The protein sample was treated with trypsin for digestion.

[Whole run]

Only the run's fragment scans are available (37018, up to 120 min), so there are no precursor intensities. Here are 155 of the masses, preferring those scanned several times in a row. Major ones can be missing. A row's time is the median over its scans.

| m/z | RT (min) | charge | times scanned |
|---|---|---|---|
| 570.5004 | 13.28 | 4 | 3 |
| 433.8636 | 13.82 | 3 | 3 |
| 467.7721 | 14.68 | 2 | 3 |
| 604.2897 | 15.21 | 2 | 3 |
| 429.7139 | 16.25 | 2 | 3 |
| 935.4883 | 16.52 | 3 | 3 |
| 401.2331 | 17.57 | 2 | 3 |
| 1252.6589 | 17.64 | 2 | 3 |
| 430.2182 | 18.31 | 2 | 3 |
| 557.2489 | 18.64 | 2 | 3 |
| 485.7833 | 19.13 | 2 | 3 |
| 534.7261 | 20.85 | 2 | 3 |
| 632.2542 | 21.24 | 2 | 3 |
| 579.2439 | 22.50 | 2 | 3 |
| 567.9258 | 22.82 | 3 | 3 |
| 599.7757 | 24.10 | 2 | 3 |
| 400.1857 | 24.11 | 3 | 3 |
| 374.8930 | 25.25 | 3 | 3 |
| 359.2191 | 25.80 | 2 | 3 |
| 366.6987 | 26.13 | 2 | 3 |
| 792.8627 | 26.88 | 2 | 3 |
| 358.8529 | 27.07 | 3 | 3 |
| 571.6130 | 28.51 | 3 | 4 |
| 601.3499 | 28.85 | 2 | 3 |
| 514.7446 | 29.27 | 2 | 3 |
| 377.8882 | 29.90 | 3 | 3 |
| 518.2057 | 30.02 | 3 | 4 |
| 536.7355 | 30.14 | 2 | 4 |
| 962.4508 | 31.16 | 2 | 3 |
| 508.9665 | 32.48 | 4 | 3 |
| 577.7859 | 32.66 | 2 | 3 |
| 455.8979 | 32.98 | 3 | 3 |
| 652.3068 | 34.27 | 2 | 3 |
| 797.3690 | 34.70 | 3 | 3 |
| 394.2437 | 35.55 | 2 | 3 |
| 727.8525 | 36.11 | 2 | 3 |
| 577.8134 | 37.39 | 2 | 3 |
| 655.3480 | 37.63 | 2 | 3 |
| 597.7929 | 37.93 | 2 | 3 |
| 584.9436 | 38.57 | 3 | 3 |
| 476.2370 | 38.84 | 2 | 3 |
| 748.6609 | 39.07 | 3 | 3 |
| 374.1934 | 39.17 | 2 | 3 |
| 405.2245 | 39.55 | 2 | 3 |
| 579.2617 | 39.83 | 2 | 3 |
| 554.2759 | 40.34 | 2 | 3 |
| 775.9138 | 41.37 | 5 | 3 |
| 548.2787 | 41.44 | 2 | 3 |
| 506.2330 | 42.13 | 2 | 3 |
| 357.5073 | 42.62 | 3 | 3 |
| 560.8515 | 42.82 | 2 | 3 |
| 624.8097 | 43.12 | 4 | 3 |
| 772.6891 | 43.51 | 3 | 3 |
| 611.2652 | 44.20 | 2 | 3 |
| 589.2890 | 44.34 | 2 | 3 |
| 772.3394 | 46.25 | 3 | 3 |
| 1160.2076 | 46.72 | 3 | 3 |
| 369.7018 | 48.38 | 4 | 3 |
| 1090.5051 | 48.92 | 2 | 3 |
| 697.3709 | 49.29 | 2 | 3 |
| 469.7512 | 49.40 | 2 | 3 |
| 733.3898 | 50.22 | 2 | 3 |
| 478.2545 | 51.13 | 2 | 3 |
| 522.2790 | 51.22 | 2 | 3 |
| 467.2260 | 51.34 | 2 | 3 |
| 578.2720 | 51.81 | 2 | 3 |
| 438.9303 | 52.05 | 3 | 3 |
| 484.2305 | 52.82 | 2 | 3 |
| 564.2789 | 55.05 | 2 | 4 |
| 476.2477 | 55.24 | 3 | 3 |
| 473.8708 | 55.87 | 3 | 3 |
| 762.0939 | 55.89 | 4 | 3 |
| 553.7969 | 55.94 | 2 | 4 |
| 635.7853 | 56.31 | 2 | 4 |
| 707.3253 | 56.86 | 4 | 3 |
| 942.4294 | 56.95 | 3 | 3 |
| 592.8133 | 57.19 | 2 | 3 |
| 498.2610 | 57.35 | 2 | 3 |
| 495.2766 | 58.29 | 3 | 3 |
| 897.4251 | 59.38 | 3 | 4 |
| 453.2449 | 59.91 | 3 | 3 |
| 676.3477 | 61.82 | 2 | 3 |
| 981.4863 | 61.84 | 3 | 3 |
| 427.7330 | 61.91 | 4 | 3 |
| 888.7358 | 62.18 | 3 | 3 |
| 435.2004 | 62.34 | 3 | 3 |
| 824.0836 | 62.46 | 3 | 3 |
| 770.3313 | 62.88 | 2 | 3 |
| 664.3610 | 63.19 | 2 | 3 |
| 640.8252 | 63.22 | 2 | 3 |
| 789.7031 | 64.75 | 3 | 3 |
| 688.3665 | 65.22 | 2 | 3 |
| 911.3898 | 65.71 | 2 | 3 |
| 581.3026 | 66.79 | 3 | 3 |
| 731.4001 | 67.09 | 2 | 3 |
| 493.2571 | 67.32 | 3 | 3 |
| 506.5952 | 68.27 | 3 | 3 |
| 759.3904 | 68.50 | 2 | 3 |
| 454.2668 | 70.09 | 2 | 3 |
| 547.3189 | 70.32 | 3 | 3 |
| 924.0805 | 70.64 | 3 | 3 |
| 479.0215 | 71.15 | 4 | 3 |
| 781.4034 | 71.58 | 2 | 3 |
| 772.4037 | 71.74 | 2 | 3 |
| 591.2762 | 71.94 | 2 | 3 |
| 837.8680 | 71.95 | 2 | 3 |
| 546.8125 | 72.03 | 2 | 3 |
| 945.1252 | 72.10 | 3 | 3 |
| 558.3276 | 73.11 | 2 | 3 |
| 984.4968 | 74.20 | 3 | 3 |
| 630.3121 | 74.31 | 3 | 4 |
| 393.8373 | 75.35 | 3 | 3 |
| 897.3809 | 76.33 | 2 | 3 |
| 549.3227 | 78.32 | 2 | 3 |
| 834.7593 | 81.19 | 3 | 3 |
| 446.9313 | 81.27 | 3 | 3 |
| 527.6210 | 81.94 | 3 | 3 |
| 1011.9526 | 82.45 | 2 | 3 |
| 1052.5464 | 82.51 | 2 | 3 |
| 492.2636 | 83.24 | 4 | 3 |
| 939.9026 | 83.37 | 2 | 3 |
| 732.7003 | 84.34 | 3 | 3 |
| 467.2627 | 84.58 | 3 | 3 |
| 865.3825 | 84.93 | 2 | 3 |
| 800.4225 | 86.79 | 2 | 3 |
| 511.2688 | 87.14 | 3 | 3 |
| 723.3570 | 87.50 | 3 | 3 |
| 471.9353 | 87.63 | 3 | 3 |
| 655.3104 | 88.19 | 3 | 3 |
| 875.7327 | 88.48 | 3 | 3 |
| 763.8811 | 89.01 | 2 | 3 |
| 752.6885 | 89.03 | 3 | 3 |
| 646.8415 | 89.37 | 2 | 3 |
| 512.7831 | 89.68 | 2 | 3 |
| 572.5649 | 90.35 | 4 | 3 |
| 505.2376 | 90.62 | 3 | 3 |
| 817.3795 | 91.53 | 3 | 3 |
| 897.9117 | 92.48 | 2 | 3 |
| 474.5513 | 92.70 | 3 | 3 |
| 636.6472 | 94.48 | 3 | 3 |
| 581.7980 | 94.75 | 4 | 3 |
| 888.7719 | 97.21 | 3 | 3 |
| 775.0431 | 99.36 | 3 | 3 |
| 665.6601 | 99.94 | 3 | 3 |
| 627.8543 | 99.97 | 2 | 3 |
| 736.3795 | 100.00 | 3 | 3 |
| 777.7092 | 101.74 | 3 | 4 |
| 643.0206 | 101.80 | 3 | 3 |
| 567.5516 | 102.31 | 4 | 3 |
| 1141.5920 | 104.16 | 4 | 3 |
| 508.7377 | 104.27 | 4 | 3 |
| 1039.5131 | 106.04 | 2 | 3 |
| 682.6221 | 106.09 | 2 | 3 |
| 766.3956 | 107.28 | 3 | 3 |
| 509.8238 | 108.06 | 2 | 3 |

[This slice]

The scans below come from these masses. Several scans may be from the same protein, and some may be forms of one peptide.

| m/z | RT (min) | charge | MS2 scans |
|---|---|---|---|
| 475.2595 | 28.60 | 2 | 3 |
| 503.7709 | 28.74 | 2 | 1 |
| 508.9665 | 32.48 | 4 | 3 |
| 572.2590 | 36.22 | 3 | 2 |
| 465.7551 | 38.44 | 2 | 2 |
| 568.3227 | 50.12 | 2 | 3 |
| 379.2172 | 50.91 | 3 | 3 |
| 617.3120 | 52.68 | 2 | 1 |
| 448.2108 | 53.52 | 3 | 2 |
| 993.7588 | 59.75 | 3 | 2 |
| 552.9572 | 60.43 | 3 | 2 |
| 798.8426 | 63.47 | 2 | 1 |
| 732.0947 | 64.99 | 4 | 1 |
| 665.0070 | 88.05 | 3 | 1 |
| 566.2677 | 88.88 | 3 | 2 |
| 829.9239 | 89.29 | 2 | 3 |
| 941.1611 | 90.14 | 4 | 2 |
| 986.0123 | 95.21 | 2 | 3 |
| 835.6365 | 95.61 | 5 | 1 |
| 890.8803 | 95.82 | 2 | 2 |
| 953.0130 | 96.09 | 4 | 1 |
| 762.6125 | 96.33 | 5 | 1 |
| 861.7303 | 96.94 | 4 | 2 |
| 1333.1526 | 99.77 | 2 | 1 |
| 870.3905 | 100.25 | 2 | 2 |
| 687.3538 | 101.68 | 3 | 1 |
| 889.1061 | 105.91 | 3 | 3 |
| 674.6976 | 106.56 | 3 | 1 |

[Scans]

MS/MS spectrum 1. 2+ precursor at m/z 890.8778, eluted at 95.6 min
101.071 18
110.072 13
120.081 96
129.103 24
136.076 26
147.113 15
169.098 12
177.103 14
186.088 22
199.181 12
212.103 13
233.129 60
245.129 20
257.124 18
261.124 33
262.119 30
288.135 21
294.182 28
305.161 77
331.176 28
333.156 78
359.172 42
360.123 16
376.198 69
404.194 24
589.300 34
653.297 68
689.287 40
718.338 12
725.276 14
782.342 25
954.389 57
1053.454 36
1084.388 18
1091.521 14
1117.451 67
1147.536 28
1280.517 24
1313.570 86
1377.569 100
Proposed sequence: AGGFAPYYGDEPM[Oxidation]DFK [firm, 99%]
Peak annotations: y11 at 1377.569, immonium F at 120.081, y11-64 at 1313.570, b4 at 333.156, a4 at 305.161, a5 at 376.198, y5 at 653.297, y9 at 1117.451, int PY-28 at 233.129, y8 at 954.389, y11^2+ at 689.287, y9-64 at 1053.454, y5-64 at 589.300, int PY at 261.124, int GGF at 262.119, y2 at 294.182, immonium Y at 136.076, y6 at 782.342, b5 at 404.194, y1-18 at 129.103, y10 at 1280.517, b3 at 186.088, a2 at 101.071, int PM[Oxidation]D at 360.123, y1 at 147.113, int PYYGDE at 725.276, int AP at 169.098, y6-64 at 718.338

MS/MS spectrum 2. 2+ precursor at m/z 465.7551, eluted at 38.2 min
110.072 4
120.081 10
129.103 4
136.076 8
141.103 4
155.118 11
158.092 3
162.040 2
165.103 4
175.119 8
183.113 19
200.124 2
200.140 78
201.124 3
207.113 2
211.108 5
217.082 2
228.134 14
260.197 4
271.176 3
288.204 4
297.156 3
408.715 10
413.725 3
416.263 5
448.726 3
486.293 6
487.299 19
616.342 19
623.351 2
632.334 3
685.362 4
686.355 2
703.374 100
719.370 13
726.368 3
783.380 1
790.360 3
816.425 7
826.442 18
Proposed sequence: NLSEAQLR [firm, 99%]
Peak annotations: y6 at 703.374, a2 at 200.140, y4 at 487.299, y5 at 616.342, int LS-18 at 183.113, b2 at 228.134, y1 at 175.119, b2-17 at 211.108, y3 at 416.263, y6-18 at 685.362, y2 at 288.204, int LS at 201.124, y2-17 at 271.176, b3-18 at 297.156, y1-17 at 158.092, int SE at 217.082, y6-17 at 686.355

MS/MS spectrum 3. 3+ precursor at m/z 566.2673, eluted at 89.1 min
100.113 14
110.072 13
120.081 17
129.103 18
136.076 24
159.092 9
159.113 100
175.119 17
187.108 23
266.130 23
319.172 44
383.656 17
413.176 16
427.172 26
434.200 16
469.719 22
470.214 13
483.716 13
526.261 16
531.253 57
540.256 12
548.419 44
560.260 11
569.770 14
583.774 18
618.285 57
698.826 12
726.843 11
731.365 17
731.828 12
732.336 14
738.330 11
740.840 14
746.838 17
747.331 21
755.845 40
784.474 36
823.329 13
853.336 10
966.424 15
Proposed sequence: SVNGQIESLISPDGSR and a calcium ion in place of two protons (+37.947 Da), position not fixed by the fragments [good, 90%]
Peak annotations: a2 at 159.113, y5 at 531.253, y6 at 618.285, y3 at 319.172, y14^2+ at 755.845, y5^2+ at 266.130, b2 at 187.108, y14-17^2+ at 747.331, y7 at 731.365, y1 at 175.119, y14-18^2+ at 746.838, y4 at 434.200, b9 at 966.424, y13^2+ at 698.826, p-18^3+ at 560.260, b8 at 853.336

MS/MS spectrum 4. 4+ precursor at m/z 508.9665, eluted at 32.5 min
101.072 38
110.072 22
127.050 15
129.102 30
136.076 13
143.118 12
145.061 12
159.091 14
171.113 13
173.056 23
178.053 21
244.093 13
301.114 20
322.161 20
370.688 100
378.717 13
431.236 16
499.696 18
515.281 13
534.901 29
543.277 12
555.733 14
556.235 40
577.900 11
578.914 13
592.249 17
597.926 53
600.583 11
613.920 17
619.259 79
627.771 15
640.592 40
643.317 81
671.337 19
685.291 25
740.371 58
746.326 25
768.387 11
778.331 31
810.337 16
Proposed sequence: no reliable match

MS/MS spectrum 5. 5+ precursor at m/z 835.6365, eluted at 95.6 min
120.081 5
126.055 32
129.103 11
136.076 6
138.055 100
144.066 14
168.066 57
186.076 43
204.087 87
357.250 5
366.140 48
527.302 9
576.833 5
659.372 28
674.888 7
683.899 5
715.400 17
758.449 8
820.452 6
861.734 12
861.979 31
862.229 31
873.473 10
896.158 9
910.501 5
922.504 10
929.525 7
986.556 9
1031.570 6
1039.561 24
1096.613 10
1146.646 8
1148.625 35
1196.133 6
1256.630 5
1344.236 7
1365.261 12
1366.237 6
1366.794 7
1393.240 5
Proposed sequence: not identified

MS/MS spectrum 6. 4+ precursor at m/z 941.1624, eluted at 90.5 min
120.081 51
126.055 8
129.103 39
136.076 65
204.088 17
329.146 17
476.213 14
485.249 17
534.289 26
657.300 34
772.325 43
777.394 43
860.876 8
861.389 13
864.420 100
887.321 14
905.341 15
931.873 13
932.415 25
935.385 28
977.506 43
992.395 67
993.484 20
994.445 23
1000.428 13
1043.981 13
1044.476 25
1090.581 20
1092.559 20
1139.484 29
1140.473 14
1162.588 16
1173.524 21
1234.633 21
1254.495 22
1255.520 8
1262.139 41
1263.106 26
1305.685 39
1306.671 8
Proposed sequence: unassigned

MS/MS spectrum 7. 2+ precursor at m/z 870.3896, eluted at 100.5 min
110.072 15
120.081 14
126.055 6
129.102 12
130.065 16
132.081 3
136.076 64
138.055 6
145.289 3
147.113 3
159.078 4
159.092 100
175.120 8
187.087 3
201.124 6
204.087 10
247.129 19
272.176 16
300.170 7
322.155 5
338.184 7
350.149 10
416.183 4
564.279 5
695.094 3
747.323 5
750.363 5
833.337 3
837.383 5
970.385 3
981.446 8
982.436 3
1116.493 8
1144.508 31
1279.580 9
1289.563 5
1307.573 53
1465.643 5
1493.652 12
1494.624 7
Proposed sequence: LSHPEWSSGYYWID [firm, 99%]
Peak annotations: immonium W at 159.092, immonium Y at 136.076, b11 at 1307.573, b10 at 1144.508, y2 at 247.129, int WI-28 at 272.176, immonium H at 110.072, b12 at 1493.652, int YW at 350.149, a11 at 1279.580, b9 at 981.446, b3 at 338.184, int WI at 300.170, b2 at 201.124, int YW-28 at 322.155, b11-18 at 1289.563, b7 at 837.383, b5 at 564.279, b12^2+ at 747.323, b6 at 750.363

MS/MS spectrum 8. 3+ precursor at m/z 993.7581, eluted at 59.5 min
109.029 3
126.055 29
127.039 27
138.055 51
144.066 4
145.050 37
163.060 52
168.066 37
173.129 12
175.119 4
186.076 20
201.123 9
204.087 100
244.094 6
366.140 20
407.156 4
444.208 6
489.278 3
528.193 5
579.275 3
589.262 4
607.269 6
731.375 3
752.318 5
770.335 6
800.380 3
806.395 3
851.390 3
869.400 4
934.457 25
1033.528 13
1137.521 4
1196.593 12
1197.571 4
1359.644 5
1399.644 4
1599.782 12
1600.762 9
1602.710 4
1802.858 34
Proposed sequence: TVDQYYVGAN[Glycan:HexNAc2Hex6]NSIR via the M+1 peak [good, 90%]
Peak annotations: oxonium HexNAc at 204.087, oxonium HexNAc fragment at 138.055, oxonium HexNAc-2H2O at 168.066, Y1 at 1802.858, oxonium HexNAc-H2O at 186.076, oxonium HexHexNAc at 366.140, a2 at 173.129, Y0 at 1599.782, b2 at 201.123, b6 at 770.335, int DQ at 244.094, b4 at 444.208, b5 at 607.269, b6-18 at 752.318, oxonium Hex2HexNAc at 528.193, y12 at 1399.644, b5-18 at 589.262, b7 at 869.400, oxonium HexNAc fragment at 144.066, y1 at 175.119, int DQY at 407.156, b7-18 at 851.390, y4 at 489.278, y7 at 731.375, Y0^2+ at 800.380, a5 at 579.275

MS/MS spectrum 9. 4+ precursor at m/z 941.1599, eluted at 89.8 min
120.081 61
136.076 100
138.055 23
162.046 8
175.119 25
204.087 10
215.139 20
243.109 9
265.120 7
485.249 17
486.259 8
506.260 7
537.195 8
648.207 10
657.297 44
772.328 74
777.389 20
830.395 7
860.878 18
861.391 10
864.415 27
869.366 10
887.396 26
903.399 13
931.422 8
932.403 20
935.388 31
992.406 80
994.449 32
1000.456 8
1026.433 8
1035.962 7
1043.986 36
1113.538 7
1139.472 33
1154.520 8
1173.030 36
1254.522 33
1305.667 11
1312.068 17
Proposed sequence: no confident match

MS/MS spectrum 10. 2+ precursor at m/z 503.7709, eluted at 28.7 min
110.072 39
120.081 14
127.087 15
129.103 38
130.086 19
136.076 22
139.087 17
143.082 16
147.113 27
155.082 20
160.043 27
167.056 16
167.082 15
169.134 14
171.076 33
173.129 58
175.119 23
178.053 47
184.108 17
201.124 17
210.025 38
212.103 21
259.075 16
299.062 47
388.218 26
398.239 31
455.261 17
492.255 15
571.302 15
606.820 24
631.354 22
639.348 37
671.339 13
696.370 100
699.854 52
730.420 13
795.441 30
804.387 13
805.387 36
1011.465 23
Proposed sequence: [Carbamidomethyl]-GPVGPSGPPGK [fair, 70%]
Peak annotations: y8 at 696.370, y1-18 at 129.103, y7 at 639.348, y4 at 398.239, y9 at 795.441, y1 at 147.113, b2 at 212.103, y1-17 at 130.086, y5 at 455.261, a2 at 184.108

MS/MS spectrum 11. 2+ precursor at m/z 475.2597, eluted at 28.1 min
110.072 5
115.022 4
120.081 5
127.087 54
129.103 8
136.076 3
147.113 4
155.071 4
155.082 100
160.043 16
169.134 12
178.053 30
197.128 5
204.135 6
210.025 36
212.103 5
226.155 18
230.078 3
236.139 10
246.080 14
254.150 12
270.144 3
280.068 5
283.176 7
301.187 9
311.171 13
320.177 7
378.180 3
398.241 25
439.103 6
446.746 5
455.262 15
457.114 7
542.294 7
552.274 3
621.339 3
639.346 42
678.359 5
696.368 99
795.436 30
Proposed sequence: GPVGPSGPPGK [firm, 99%]
Peak annotations: b2 at 155.082, y8 at 696.368, a2 at 127.087, y7 at 639.346, y9 at 795.436, y4 at 398.241, a3 at 226.155, y5 at 455.262, b4 at 311.171, b3 at 254.150, int PV-28 at 169.134, b3-18 at 236.139, y3 at 301.187, y1-18 at 129.103, y3-18 at 283.176, y6 at 542.294, y7^2+ at 320.177, y2 at 204.135, y8-18 at 678.359, y10^2+ at 446.746, int PV at 197.128, y1 at 147.113, y7-18 at 621.339, b7 at 552.274

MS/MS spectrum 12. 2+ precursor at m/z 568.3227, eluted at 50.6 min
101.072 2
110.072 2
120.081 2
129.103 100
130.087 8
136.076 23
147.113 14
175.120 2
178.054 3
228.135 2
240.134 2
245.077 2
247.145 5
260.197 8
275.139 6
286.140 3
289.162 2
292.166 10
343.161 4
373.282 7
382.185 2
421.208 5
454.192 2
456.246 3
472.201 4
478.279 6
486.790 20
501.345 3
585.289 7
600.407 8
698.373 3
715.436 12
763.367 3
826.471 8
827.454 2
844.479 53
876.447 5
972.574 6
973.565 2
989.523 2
Proposed sequence: YKEDLQVLK [firm, 99%]
Peak annotations: y1-18 at 129.103, y7 at 844.479, immonium Y at 136.076, y8^2+ at 486.790, y1 at 147.113, y6 at 715.436, b2 at 292.166, y1-17 at 130.087, y5 at 600.407, y7-18 at 826.471, y2 at 260.197, y8-17^2+ at 478.279, y8 at 972.574, b2-17 at 275.139, b7 at 876.447, b3 at 421.208, int DLQV at 456.246, int QV at 228.135, immonium Q at 101.072, y7-17 at 827.454, int ED at 245.077, b8 at 989.523

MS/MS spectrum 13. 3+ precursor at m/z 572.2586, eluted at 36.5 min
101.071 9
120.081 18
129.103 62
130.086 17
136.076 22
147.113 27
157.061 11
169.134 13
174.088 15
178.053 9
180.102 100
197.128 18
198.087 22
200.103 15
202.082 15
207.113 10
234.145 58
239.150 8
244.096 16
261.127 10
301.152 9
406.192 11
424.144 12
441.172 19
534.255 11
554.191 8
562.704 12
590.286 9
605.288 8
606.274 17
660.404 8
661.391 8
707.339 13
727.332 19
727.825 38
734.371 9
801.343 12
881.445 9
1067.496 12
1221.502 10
Proposed sequence: LM[Oxidation]GSNEGEFKAEGN[Deamidated]SK [firm, 98%]
Peak annotations: y1-18 at 129.103, y2 at 234.145, y14^2+ at 727.825, y1 at 147.113, b2-64 at 197.128, immonium F at 120.081, y1-17 at 130.086, y6 at 606.274, y15^2+ at 801.343, y10 at 1067.496, y4 at 406.192, y10^2+ at 534.255, b2 at 261.127, y8 at 881.445, y7 at 734.371

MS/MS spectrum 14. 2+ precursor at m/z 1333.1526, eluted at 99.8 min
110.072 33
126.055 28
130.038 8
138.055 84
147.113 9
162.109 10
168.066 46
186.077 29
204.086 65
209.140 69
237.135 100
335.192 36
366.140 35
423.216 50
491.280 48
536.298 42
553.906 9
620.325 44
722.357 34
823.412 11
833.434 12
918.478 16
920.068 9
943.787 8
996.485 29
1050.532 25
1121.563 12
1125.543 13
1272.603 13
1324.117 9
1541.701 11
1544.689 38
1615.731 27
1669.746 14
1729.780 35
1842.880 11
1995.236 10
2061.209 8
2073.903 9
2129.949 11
Proposed sequence: HVWLGETINAGSQFEYNVEGVTSK [firm, 99%]
Peak annotations: b2 at 237.135, a2 at 209.140, b3 at 423.216, y5 at 491.280, y6 at 620.325, b4 at 536.298, y3 at 335.192, y16 at 1729.780, b6 at 722.357, immonium H at 110.072, y9 at 996.485, y15 at 1615.731, b9 at 1050.532, b8-18 at 918.478, y11 at 1272.603, y10 at 1125.543, b10 at 1121.563, y8 at 833.434, y17 at 1842.880, b7 at 823.412, p-18^2+ at 1324.117, y1 at 147.113

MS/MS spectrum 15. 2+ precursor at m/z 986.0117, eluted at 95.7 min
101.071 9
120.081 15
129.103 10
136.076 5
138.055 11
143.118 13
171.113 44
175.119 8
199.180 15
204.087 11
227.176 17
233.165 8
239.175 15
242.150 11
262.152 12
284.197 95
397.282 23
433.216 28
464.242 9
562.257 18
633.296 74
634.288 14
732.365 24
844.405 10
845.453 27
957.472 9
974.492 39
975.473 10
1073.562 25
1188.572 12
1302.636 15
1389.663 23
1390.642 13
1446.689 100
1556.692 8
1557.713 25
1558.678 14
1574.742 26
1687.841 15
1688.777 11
Proposed sequence: AVILQGSNDVELVAEGNSR [firm, 99%]
Peak annotations: y14 at 1446.689, b3 at 284.197, y6 at 633.296, b2 at 171.113, y9 at 974.492, y4 at 433.216, y8 at 845.453, y15 at 1574.742, y15-17 at 1557.713, y10 at 1073.562, y7 at 732.365, y13 at 1389.663, b4 at 397.282, y5 at 562.257, int IL at 227.176, int IL-28 at 199.180, y16 at 1687.841, y12 at 1302.636, a2 at 143.118, y2 at 262.152, int LQ at 242.150, y9-17 at 957.472, immonium Q at 101.071, y1 at 175.119

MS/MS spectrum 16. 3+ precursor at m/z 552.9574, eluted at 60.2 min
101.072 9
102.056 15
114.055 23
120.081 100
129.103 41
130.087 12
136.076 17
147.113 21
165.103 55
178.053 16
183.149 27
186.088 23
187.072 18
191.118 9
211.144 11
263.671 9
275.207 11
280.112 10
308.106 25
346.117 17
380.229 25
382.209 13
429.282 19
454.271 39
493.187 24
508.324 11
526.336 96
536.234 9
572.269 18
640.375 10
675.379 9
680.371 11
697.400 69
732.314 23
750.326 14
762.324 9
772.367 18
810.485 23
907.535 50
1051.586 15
Proposed sequence: FC[Carbamidomethyl]GQLGSPLGNPPGKK [firm, 99%]
Peak annotations: immonium F at 120.081, y5 at 526.336, y7 at 697.400, y9 at 907.535, y1-18 at 129.103, y9^2+ at 454.271, int PL-28 at 183.149, int PPGK at 380.229, b2 at 308.106, b4 at 493.187, b7-18 at 732.314, y8 at 810.485, int GQ at 186.088, y1 at 147.113, y4 at 429.282, int C[Carbamidomethyl]GQ at 346.117, y11 at 1051.586, b7 at 750.326, int PLGN at 382.209, y1-17 at 130.087, y7-17 at 680.371, int PL at 211.144, y2 at 275.207, a2 at 280.112, y6 at 640.375, immonium Q at 101.072, y5^2+ at 263.671, y14^2+ at 675.379

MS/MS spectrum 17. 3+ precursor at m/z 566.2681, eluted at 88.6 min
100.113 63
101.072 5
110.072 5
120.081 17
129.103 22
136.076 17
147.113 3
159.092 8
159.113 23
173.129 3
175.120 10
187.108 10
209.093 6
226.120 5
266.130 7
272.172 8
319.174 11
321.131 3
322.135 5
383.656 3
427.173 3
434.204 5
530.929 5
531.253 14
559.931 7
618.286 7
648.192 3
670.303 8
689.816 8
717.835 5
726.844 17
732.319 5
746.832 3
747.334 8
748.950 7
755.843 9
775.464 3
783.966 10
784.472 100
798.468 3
Proposed sequence: SVNGQIESLISPDGSR with a potassium ion in place of a proton (+37.956 Da) (unlocalised) [tentative, 40%]
Peak annotations: a2 at 159.113, y5 at 531.253, y3 at 319.174, y1 at 175.120, b2 at 187.108, y14^2+ at 755.843, y13-18^2+ at 689.816, y14-17^2+ at 747.334, y6 at 618.286, y5^2+ at 266.130, y4-17^2+ at 209.093, immonium Q at 101.072, y4 at 434.204

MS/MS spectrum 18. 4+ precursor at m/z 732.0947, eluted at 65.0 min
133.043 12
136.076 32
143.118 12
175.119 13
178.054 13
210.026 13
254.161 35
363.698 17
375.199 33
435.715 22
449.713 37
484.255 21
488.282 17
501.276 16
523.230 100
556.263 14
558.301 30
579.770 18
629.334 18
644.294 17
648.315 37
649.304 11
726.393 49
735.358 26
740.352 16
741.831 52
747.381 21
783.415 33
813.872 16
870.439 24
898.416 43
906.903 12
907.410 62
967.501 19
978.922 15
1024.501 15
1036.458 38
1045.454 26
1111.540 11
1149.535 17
Proposed sequence: IGDTWRRP[Oxidation]HETGGYMLEC[Carbamidomethyl]VC[Carbamidomethyl]LGNGK via the M+3 peak [tentative, 50%] or IGDTW[Oxidation]RRPHETGGYMLEC[Carbamidomethyl]VC[Carbamidomethyl]LGNGK via the M+3 peak [speculative, 20%] or IGDTWRRPHETGGYM[Oxidation]LEC[Carbamidomethyl]VC[Carbamidomethyl]LGNGK via the M+3 peak [speculative, 15%]
Peak annotations under the best match: y8 at 907.410, y13-18^2+ at 741.831, y9 at 1036.458, y6 at 648.315, y4 at 375.199, immonium Y at 136.076, y7 at 747.381, y10 at 1149.535, y5 at 488.282, b13^2+ at 740.352, a2 at 143.118, immonium C(cam) at 133.043

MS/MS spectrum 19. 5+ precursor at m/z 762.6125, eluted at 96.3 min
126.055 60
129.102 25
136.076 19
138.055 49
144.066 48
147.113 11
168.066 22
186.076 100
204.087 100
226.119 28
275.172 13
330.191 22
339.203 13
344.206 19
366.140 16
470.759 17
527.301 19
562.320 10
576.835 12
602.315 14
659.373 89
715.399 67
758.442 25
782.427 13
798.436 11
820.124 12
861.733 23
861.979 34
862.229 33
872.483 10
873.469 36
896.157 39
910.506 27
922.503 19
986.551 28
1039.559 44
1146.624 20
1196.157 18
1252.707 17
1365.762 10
Proposed sequence: KKTDELPQLVTLPHPNLHGPEILDVPSTVQK and O-linked sugar of composition HexNAc1Hex1 (+365.132 Da), position not fixed by the fragments [good, 90%]
Peak annotations: oxonium HexNAc at 204.087, oxonium HexNAc-H2O at 186.076, y6 at 659.373, b6 at 715.399, oxonium HexNAc fragment at 138.055, oxonium HexNAc fragment at 144.066, y19^2+ at 1039.559, b24^3+ at 896.157, y8 at 873.469, Y0^4+ isotope at 861.979, Y0^4+ 2nd isotope at 862.229, int PQ at 226.119, y9 at 986.551, y25^3+ at 910.506, y7 at 758.442, b2^2+ at 129.102, Y0^4+ at 861.733, y6^2+ at 330.191, oxonium HexNAc-2H2O at 168.066, y21^2+ at 1146.624, b9^2+ at 527.301, y17^2+ at 922.503, y22^2+ at 1196.157, y23^2+ at 1252.707, b8^2+ at 470.759, oxonium HexHexNAc at 366.140, b5 at 602.315, y2 at 275.172, b21^3+ at 782.427, int LPQ at 339.203, b10^2+ at 576.835, b22^3+ at 820.124, y1 at 147.113, y5 at 562.320

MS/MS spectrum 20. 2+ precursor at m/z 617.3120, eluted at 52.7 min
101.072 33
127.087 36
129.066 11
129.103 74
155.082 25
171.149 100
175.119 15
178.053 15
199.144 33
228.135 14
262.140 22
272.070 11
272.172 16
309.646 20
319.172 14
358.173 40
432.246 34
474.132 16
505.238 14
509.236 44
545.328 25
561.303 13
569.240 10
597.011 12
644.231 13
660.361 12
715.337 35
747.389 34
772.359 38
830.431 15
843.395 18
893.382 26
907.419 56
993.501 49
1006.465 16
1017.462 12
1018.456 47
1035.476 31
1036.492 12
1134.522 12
Proposed sequence: VVQC[Carbamidomethyl]SDLGLDK [firm, 99%]
Peak annotations: a2 at 171.149, y1-18 at 129.103, y8 at 907.419, y9-17 at 1018.456, y9-18^2+ at 509.236, y4 at 432.246, y7 at 747.389, b2 at 199.144, immonium Q at 101.072, y9 at 1035.476, y5 at 545.328, y2 at 262.140, int VQ at 228.135, y6 at 660.361, y9-18 at 1017.462

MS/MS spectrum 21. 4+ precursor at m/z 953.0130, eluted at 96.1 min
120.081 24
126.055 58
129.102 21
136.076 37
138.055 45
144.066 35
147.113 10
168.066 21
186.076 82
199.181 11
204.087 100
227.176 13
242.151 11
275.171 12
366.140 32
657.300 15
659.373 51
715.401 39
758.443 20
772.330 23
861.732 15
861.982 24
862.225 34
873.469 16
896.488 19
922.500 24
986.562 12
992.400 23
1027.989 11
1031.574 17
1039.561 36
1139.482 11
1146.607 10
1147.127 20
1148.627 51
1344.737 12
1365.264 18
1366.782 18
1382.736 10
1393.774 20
Proposed sequence: KKTDELPQLVTLPHPNLHGPEILDVPSTVQK and O-linked sugar of composition HexNAc1Hex1 (+365.132 Da), position not fixed by the fragments [good, 90%]
Peak annotations: oxonium HexNAc at 204.087, oxonium HexNAc-H2O at 186.076, y6 at 659.373, Y0^3+ at 1148.627, oxonium HexNAc fragment at 138.055, b6 at 715.401, y19^2+ at 1039.561, oxonium HexNAc fragment at 144.066, Y0^4+ 2nd isotope at 862.225, oxonium HexHexNAc at 366.140, y17^2+ at 922.500, Y0^4+ isotope at 861.982, b2^2+ at 129.102, oxonium HexNAc-2H2O at 168.066, y7 at 758.443, y25^2+ at 1365.264, b12 at 1366.782, b18^2+ at 1031.574, y8 at 873.469, Y0^4+ at 861.732, int IL at 227.176, y9 at 986.562, y2 at 275.171, int QL at 242.151, int IL-28 at 199.181, y13 at 1382.736, y1 at 147.113, y21^2+ at 1146.607

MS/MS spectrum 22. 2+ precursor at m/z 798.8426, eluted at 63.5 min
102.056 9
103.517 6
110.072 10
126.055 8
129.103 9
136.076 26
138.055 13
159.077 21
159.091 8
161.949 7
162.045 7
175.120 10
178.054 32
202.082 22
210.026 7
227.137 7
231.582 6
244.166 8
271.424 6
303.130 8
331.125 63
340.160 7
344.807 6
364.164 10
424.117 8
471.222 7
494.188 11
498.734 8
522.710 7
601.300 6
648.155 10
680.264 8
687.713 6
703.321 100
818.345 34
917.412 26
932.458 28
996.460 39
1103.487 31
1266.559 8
Proposed sequence: [Carbamidomethyl]-SGEYWVDPNQGC[Carbamidomethyl]K [fair, 70%]
Peak annotations: y6 at 703.321, b3 at 331.125, y7 at 818.345, y9 at 1103.487, y8 at 917.412, immonium Y at 136.076, b2 at 202.082, b4 at 494.188, y3 at 364.164, immonium E at 102.056, y1-18 at 129.103, y10 at 1266.559, a3 at 303.130, b5 at 680.264, immonium W at 159.091, int PNQ at 340.160

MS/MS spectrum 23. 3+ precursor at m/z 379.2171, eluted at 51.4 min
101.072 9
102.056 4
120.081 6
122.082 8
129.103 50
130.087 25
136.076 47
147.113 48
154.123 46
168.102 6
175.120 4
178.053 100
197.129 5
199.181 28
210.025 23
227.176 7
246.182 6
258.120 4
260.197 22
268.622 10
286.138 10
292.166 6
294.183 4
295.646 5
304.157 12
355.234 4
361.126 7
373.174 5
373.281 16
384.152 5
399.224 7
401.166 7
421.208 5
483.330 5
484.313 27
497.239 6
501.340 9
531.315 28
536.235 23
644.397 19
The same neutral mass as scan 12, at another charge. Recurring here: that scan's b2, b3, y1 and y2.
Proposed sequence: YKEDLQVLK [firm, 98%]
Peak annotations: y1-18 at 129.103, y1 at 147.113, immonium Y at 136.076, y1-17 at 130.087, b4 at 536.235, y2 at 260.197, b4^2+ at 268.622, immonium Q at 101.072, b2 at 292.166, int KED at 373.174, b3 at 421.208, immonium E at 102.056

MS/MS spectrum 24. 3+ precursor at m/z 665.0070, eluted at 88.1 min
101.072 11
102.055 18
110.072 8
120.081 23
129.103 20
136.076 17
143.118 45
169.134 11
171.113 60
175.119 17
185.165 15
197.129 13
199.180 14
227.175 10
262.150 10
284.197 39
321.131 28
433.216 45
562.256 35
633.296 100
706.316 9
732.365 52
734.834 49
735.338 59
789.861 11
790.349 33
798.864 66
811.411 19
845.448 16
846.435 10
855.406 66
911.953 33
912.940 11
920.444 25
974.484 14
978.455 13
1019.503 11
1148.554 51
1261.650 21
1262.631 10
Compared with scan 15, this peptide measures about 21.99 Da heavier. The peaks in common include that scan's y1, y2, y4, y5, y6, y7, y8 and y9.
Proposed sequence: AVILQGSNDVELVAEGNSR + a sodium ion in place of a proton (+21.982 Da) (site open) [good, 90%]
Peak annotations: y6 at 633.296, y15^2+ at 798.864, y16^2+ at 855.406, b2 at 171.113, y14^2+ isotope at 735.338, y7 at 732.365, b11 at 1148.554, y14^2+ at 734.834, a2 at 143.118, y4 at 433.216, b3 at 284.197, y5 at 562.256, y15-17^2+ at 790.349, y17^2+ at 911.953, b9 at 920.444, b12 at 1261.650, immonium E at 102.055, y1 at 175.119, y8 at 845.448, y9 at 974.484, int IL-28 at 199.180, immonium Q at 101.072, y15-18^2+ at 789.861, b10 at 1019.503, y2 at 262.150, int IL at 227.175, y13^2+ at 706.316

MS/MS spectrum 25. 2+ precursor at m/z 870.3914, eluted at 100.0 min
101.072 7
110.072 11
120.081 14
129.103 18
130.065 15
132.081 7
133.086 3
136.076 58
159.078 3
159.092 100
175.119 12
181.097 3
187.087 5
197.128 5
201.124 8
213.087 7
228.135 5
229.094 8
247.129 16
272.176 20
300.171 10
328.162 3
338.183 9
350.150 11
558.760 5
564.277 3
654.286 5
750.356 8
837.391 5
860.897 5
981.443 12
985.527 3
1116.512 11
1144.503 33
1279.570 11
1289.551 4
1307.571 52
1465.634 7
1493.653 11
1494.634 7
The same precursor as scan 7. The peaks in common include scan 7's b5, b6, b7, b9, b10, b11, b12 and y2.
Proposed sequence: LSHPEWSSGYYWID [firm, 99%]
Peak annotations: immonium W at 159.092, immonium Y at 136.076, b11 at 1307.571, b10 at 1144.503, int WI-28 at 272.176, y2 at 247.129, b9 at 981.443, a10 at 1116.512, immonium H at 110.072, b12 at 1493.653, a11 at 1279.570, int YW at 350.150, int WI at 300.171, b3 at 338.183, b6 at 750.356, b2 at 201.124, b7 at 837.391, b11^2+ at 654.286, b11-18 at 1289.551, b5 at 564.277

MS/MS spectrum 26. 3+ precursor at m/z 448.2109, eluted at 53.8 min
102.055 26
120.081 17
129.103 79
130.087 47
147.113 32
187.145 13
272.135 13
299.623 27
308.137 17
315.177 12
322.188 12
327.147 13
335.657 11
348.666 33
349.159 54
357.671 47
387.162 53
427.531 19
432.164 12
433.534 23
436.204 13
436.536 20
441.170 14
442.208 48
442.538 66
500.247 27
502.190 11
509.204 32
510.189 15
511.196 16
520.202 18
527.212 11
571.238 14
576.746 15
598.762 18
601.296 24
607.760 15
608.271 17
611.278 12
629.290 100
Proposed sequence: DRDLEVDTTLK + a calcium ion in place of two protons (+37.947 Da) (site open) [good, 90%]
Peak annotations: b5 at 629.290, y1-18 at 129.103, p-17^3+ at 442.538, y6-17^2+ at 349.159, b3 at 387.162, p-18^3+ at 442.208, y1-17 at 130.087, y6^2+ at 357.671, y6-18^2+ at 348.666, y1 at 147.113, b4 at 500.247, y5-17^2+ at 299.623, immonium E at 102.055, a5 at 601.296, b10^2+ at 598.762, y5^2+ at 308.137, b7^2+ at 441.170, b2 at 272.135, b5-18 at 611.278, b7-18^2+ at 432.164

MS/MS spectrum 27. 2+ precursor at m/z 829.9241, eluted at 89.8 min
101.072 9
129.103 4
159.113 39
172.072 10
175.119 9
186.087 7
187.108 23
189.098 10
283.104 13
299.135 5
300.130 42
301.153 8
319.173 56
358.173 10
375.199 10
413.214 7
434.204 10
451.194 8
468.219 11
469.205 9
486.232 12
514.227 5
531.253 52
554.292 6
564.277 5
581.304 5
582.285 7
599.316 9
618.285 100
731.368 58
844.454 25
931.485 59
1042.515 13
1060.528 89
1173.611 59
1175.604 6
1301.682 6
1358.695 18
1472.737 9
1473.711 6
Relative to scan 3, the neutral mass is about 37.95 Da lighter. Recurring here: that scan's b2, y1, y3, y4, y5, y6 and y7.
Proposed sequence: SVNGQIESLISPDGSR [firm, 99%]
Peak annotations: y6 at 618.285, y10 at 1060.528, y11 at 1173.611, y9 at 931.485, y7 at 731.368, y3 at 319.173, y5 at 531.253, int NGQ at 300.130, a2 at 159.113, y8 at 844.454, b2 at 187.108, y13 at 1358.695, y10-18 at 1042.515, b5 at 486.232, b5-18 at 468.219, y4 at 434.204, b4 at 358.173, int NG at 172.072, y1 at 175.119, b5-17 at 469.205, immonium Q at 101.072, b6 at 599.316, y14 at 1472.737, b3 at 301.153, int NGQI at 413.214, int GQ at 186.087, b6-17 at 582.285, y12 at 1301.682, b6-18 at 581.304, y5-17 at 514.227

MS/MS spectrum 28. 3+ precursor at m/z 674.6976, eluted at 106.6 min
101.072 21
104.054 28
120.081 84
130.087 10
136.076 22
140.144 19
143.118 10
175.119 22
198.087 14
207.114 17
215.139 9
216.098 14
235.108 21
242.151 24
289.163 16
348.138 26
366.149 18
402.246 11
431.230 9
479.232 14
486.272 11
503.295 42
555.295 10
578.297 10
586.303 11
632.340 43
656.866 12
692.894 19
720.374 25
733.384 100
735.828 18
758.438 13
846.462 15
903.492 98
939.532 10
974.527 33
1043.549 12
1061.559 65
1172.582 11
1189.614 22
Proposed sequence: FSMLVAAIQSAGLTETLNR [firm, 99%]
Peak annotations: y6 at 733.384, y8 at 903.492, immonium F at 120.081, y10 at 1061.559, y5 at 632.340, y4 at 503.295, y9 at 974.527, immonium M at 104.054, b3-18 at 348.138, b7 at 720.374, int IQ at 242.151, y11 at 1189.614, y1 at 175.119, immonium Q at 101.072, b2 at 235.108, b3 at 366.149, a2 at 207.114, y2 at 289.163, y7 at 846.462, int QS-18 at 198.087, int QS at 216.098, b4 at 479.232, y10-18 at 1043.549, y3 at 402.246, y11-17 at 1172.582, y11-18^2+ at 586.303, y4-17 at 486.272, b5 at 578.297, int SMLV at 431.230, int LT at 215.139

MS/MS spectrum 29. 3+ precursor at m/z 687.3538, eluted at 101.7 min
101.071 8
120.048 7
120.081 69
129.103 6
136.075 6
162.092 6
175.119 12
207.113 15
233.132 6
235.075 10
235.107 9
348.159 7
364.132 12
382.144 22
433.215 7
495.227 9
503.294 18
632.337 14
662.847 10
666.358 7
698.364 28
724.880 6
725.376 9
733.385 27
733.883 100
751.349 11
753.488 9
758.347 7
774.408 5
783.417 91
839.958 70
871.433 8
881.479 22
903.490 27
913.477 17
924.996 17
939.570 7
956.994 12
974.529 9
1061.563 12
Proposed sequence: none found

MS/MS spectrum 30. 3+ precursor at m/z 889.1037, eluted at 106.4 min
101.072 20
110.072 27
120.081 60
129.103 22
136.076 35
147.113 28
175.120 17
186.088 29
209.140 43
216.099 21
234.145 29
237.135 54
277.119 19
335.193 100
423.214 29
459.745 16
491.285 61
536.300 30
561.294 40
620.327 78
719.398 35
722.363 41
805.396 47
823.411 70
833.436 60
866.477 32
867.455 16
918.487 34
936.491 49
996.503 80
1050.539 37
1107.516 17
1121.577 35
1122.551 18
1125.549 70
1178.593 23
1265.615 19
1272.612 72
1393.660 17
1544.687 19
The same neutral mass as scan 14, at another charge, but 7 min later. Recurring here: that scan's y1, y3, y5, y6, y8, y9, y10 and y11.
Proposed sequence: HVWLGETINAGSQFEYNVEGVTSK [firm, 99%]
Peak annotations: y3 at 335.193, y9 at 996.503, y6 at 620.327, y11 at 1272.612, y10 at 1125.549, b7 at 823.411, y5 at 491.285, immonium F at 120.081, y8 at 833.436, b2 at 237.135, b8 at 936.491, b7-18 at 805.396, a2 at 209.140, b6 at 722.363, b10^2+ at 561.294, b9 at 1050.539, y7 at 719.398, immonium Y at 136.076, b10 at 1121.577, b8-18 at 918.487, b4 at 536.300, y2 at 234.145, b3 at 423.214, int NA at 186.088, y1 at 147.113, immonium H at 110.072, b11 at 1178.593, y1-18 at 129.103, int SQ at 216.099, immonium Q at 101.072, int FE at 277.119, b8-18^2+ at 459.745

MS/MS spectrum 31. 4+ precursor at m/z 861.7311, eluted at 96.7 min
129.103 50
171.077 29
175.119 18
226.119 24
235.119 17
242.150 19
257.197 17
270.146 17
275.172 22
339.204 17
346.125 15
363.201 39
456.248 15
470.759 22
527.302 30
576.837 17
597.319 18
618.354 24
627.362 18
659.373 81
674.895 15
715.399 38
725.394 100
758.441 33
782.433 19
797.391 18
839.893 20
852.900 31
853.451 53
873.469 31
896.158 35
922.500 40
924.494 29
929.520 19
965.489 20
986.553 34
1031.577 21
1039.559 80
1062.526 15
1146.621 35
Proposed sequence: KKTDELPQLVTLPHPNLHGPEILDVPSTVQK [firm, 99%]
Peak annotations: y6 at 659.373, y19^2+ at 1039.559, b2^2+ at 129.103, y17^2+ at 922.500, b6 at 715.399, b24^3+ at 896.158, y21^2+ at 1146.621, y9 at 986.553, y7 at 758.441, y8 at 873.469, b9^2+ at 527.302, int PQ at 226.119, b11-18^2+ at 618.354, y2 at 275.172, b8^2+ at 470.759, b18^2+ at 1031.577, int QL at 242.150, b21^3+ at 782.433, b11^2+ at 627.362, b10^2+ at 576.837, int PH at 235.119, b2 at 257.197, int LPQ at 339.204, int TDE at 346.125, b4-17 at 456.248, b12-18^2+ at 674.895

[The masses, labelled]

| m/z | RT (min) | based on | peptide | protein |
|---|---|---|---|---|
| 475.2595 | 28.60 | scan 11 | GPVGPSGPPGK | - |
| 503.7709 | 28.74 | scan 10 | [Carbamidomethyl]-GPVGPSGPPGK (uncertain) | - |
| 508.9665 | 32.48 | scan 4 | not assigned | - |
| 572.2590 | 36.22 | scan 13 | LM[Oxidation]GSNEGEFKAEGN[Deamidated]SK | - |
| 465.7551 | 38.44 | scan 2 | NLSEAQLR | - |
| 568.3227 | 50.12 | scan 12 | YKEDLQVLK | - |
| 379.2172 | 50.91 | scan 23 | YKEDLQVLK | - |
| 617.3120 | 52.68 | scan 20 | VVQC[Carbamidomethyl]SDLGLDK | - |
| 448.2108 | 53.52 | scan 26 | DRDLEVDTTLK with a calcium ion in place of two protons (+37.947 Da); the site is not settled | - |
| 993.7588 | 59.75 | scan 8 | TVDQYYVGAN[Glycan:HexNAc2Hex6]NSIR via the M+1 peak | Alpha-mannosidase (A0A2P6S6R7) |
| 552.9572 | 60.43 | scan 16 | FC[Carbamidomethyl]GQLGSPLGNPPGKK | - |
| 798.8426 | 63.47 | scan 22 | [Carbamidomethyl]-SGEYWVDPNQGC[Carbamidomethyl]K (uncertain) | - |
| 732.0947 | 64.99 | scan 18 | IGDTWRRP[Oxidation]HETGGYMLEC[Carbamidomethyl]VC[Carbamidomethyl]LGNGK via the M+3 peak (site uncertain) | - |
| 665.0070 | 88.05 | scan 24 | AVILQGSNDVELVAEGNSR + a sodium ion in place of a proton (+21.982 Da) (site open) | - |
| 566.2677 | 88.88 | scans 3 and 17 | SVNGQIESLISPDGSR and a calcium ion in place of two protons (+37.947 Da), position not fixed by the fragments | - |
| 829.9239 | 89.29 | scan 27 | SVNGQIESLISPDGSR | - |
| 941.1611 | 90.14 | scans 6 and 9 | not assigned | - |
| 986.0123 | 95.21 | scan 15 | AVILQGSNDVELVAEGNSR | - |
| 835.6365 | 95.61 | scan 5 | not assigned | - |
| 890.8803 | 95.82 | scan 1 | AGGFAPYYGDEPM[Oxidation]DFK | - |
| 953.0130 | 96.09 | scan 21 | KKTDELPQLVTLPHPNLHGPEILDVPSTVQK with O-linked sugar of composition HexNAc1Hex1 (+365.132 Da) (unlocalised) | - |
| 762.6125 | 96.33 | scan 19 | KKTDELPQLVTLPHPNLHGPEILDVPSTVQK with O-linked sugar of composition HexNAc1Hex1 (+365.132 Da); the site is not settled | - |
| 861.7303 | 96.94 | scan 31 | KKTDELPQLVTLPHPNLHGPEILDVPSTVQK | - |
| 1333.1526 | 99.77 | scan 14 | HVWLGETINAGSQFEYNVEGVTSK | - |
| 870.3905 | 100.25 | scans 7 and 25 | LSHPEWSSGYYWID | - |
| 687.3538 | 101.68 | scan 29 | not assigned | - |
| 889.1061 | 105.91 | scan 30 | HVWLGETINAGSQFEYNVEGVTSK | - |
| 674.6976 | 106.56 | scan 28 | FSMLVAAIQSAGLTETLNR | - |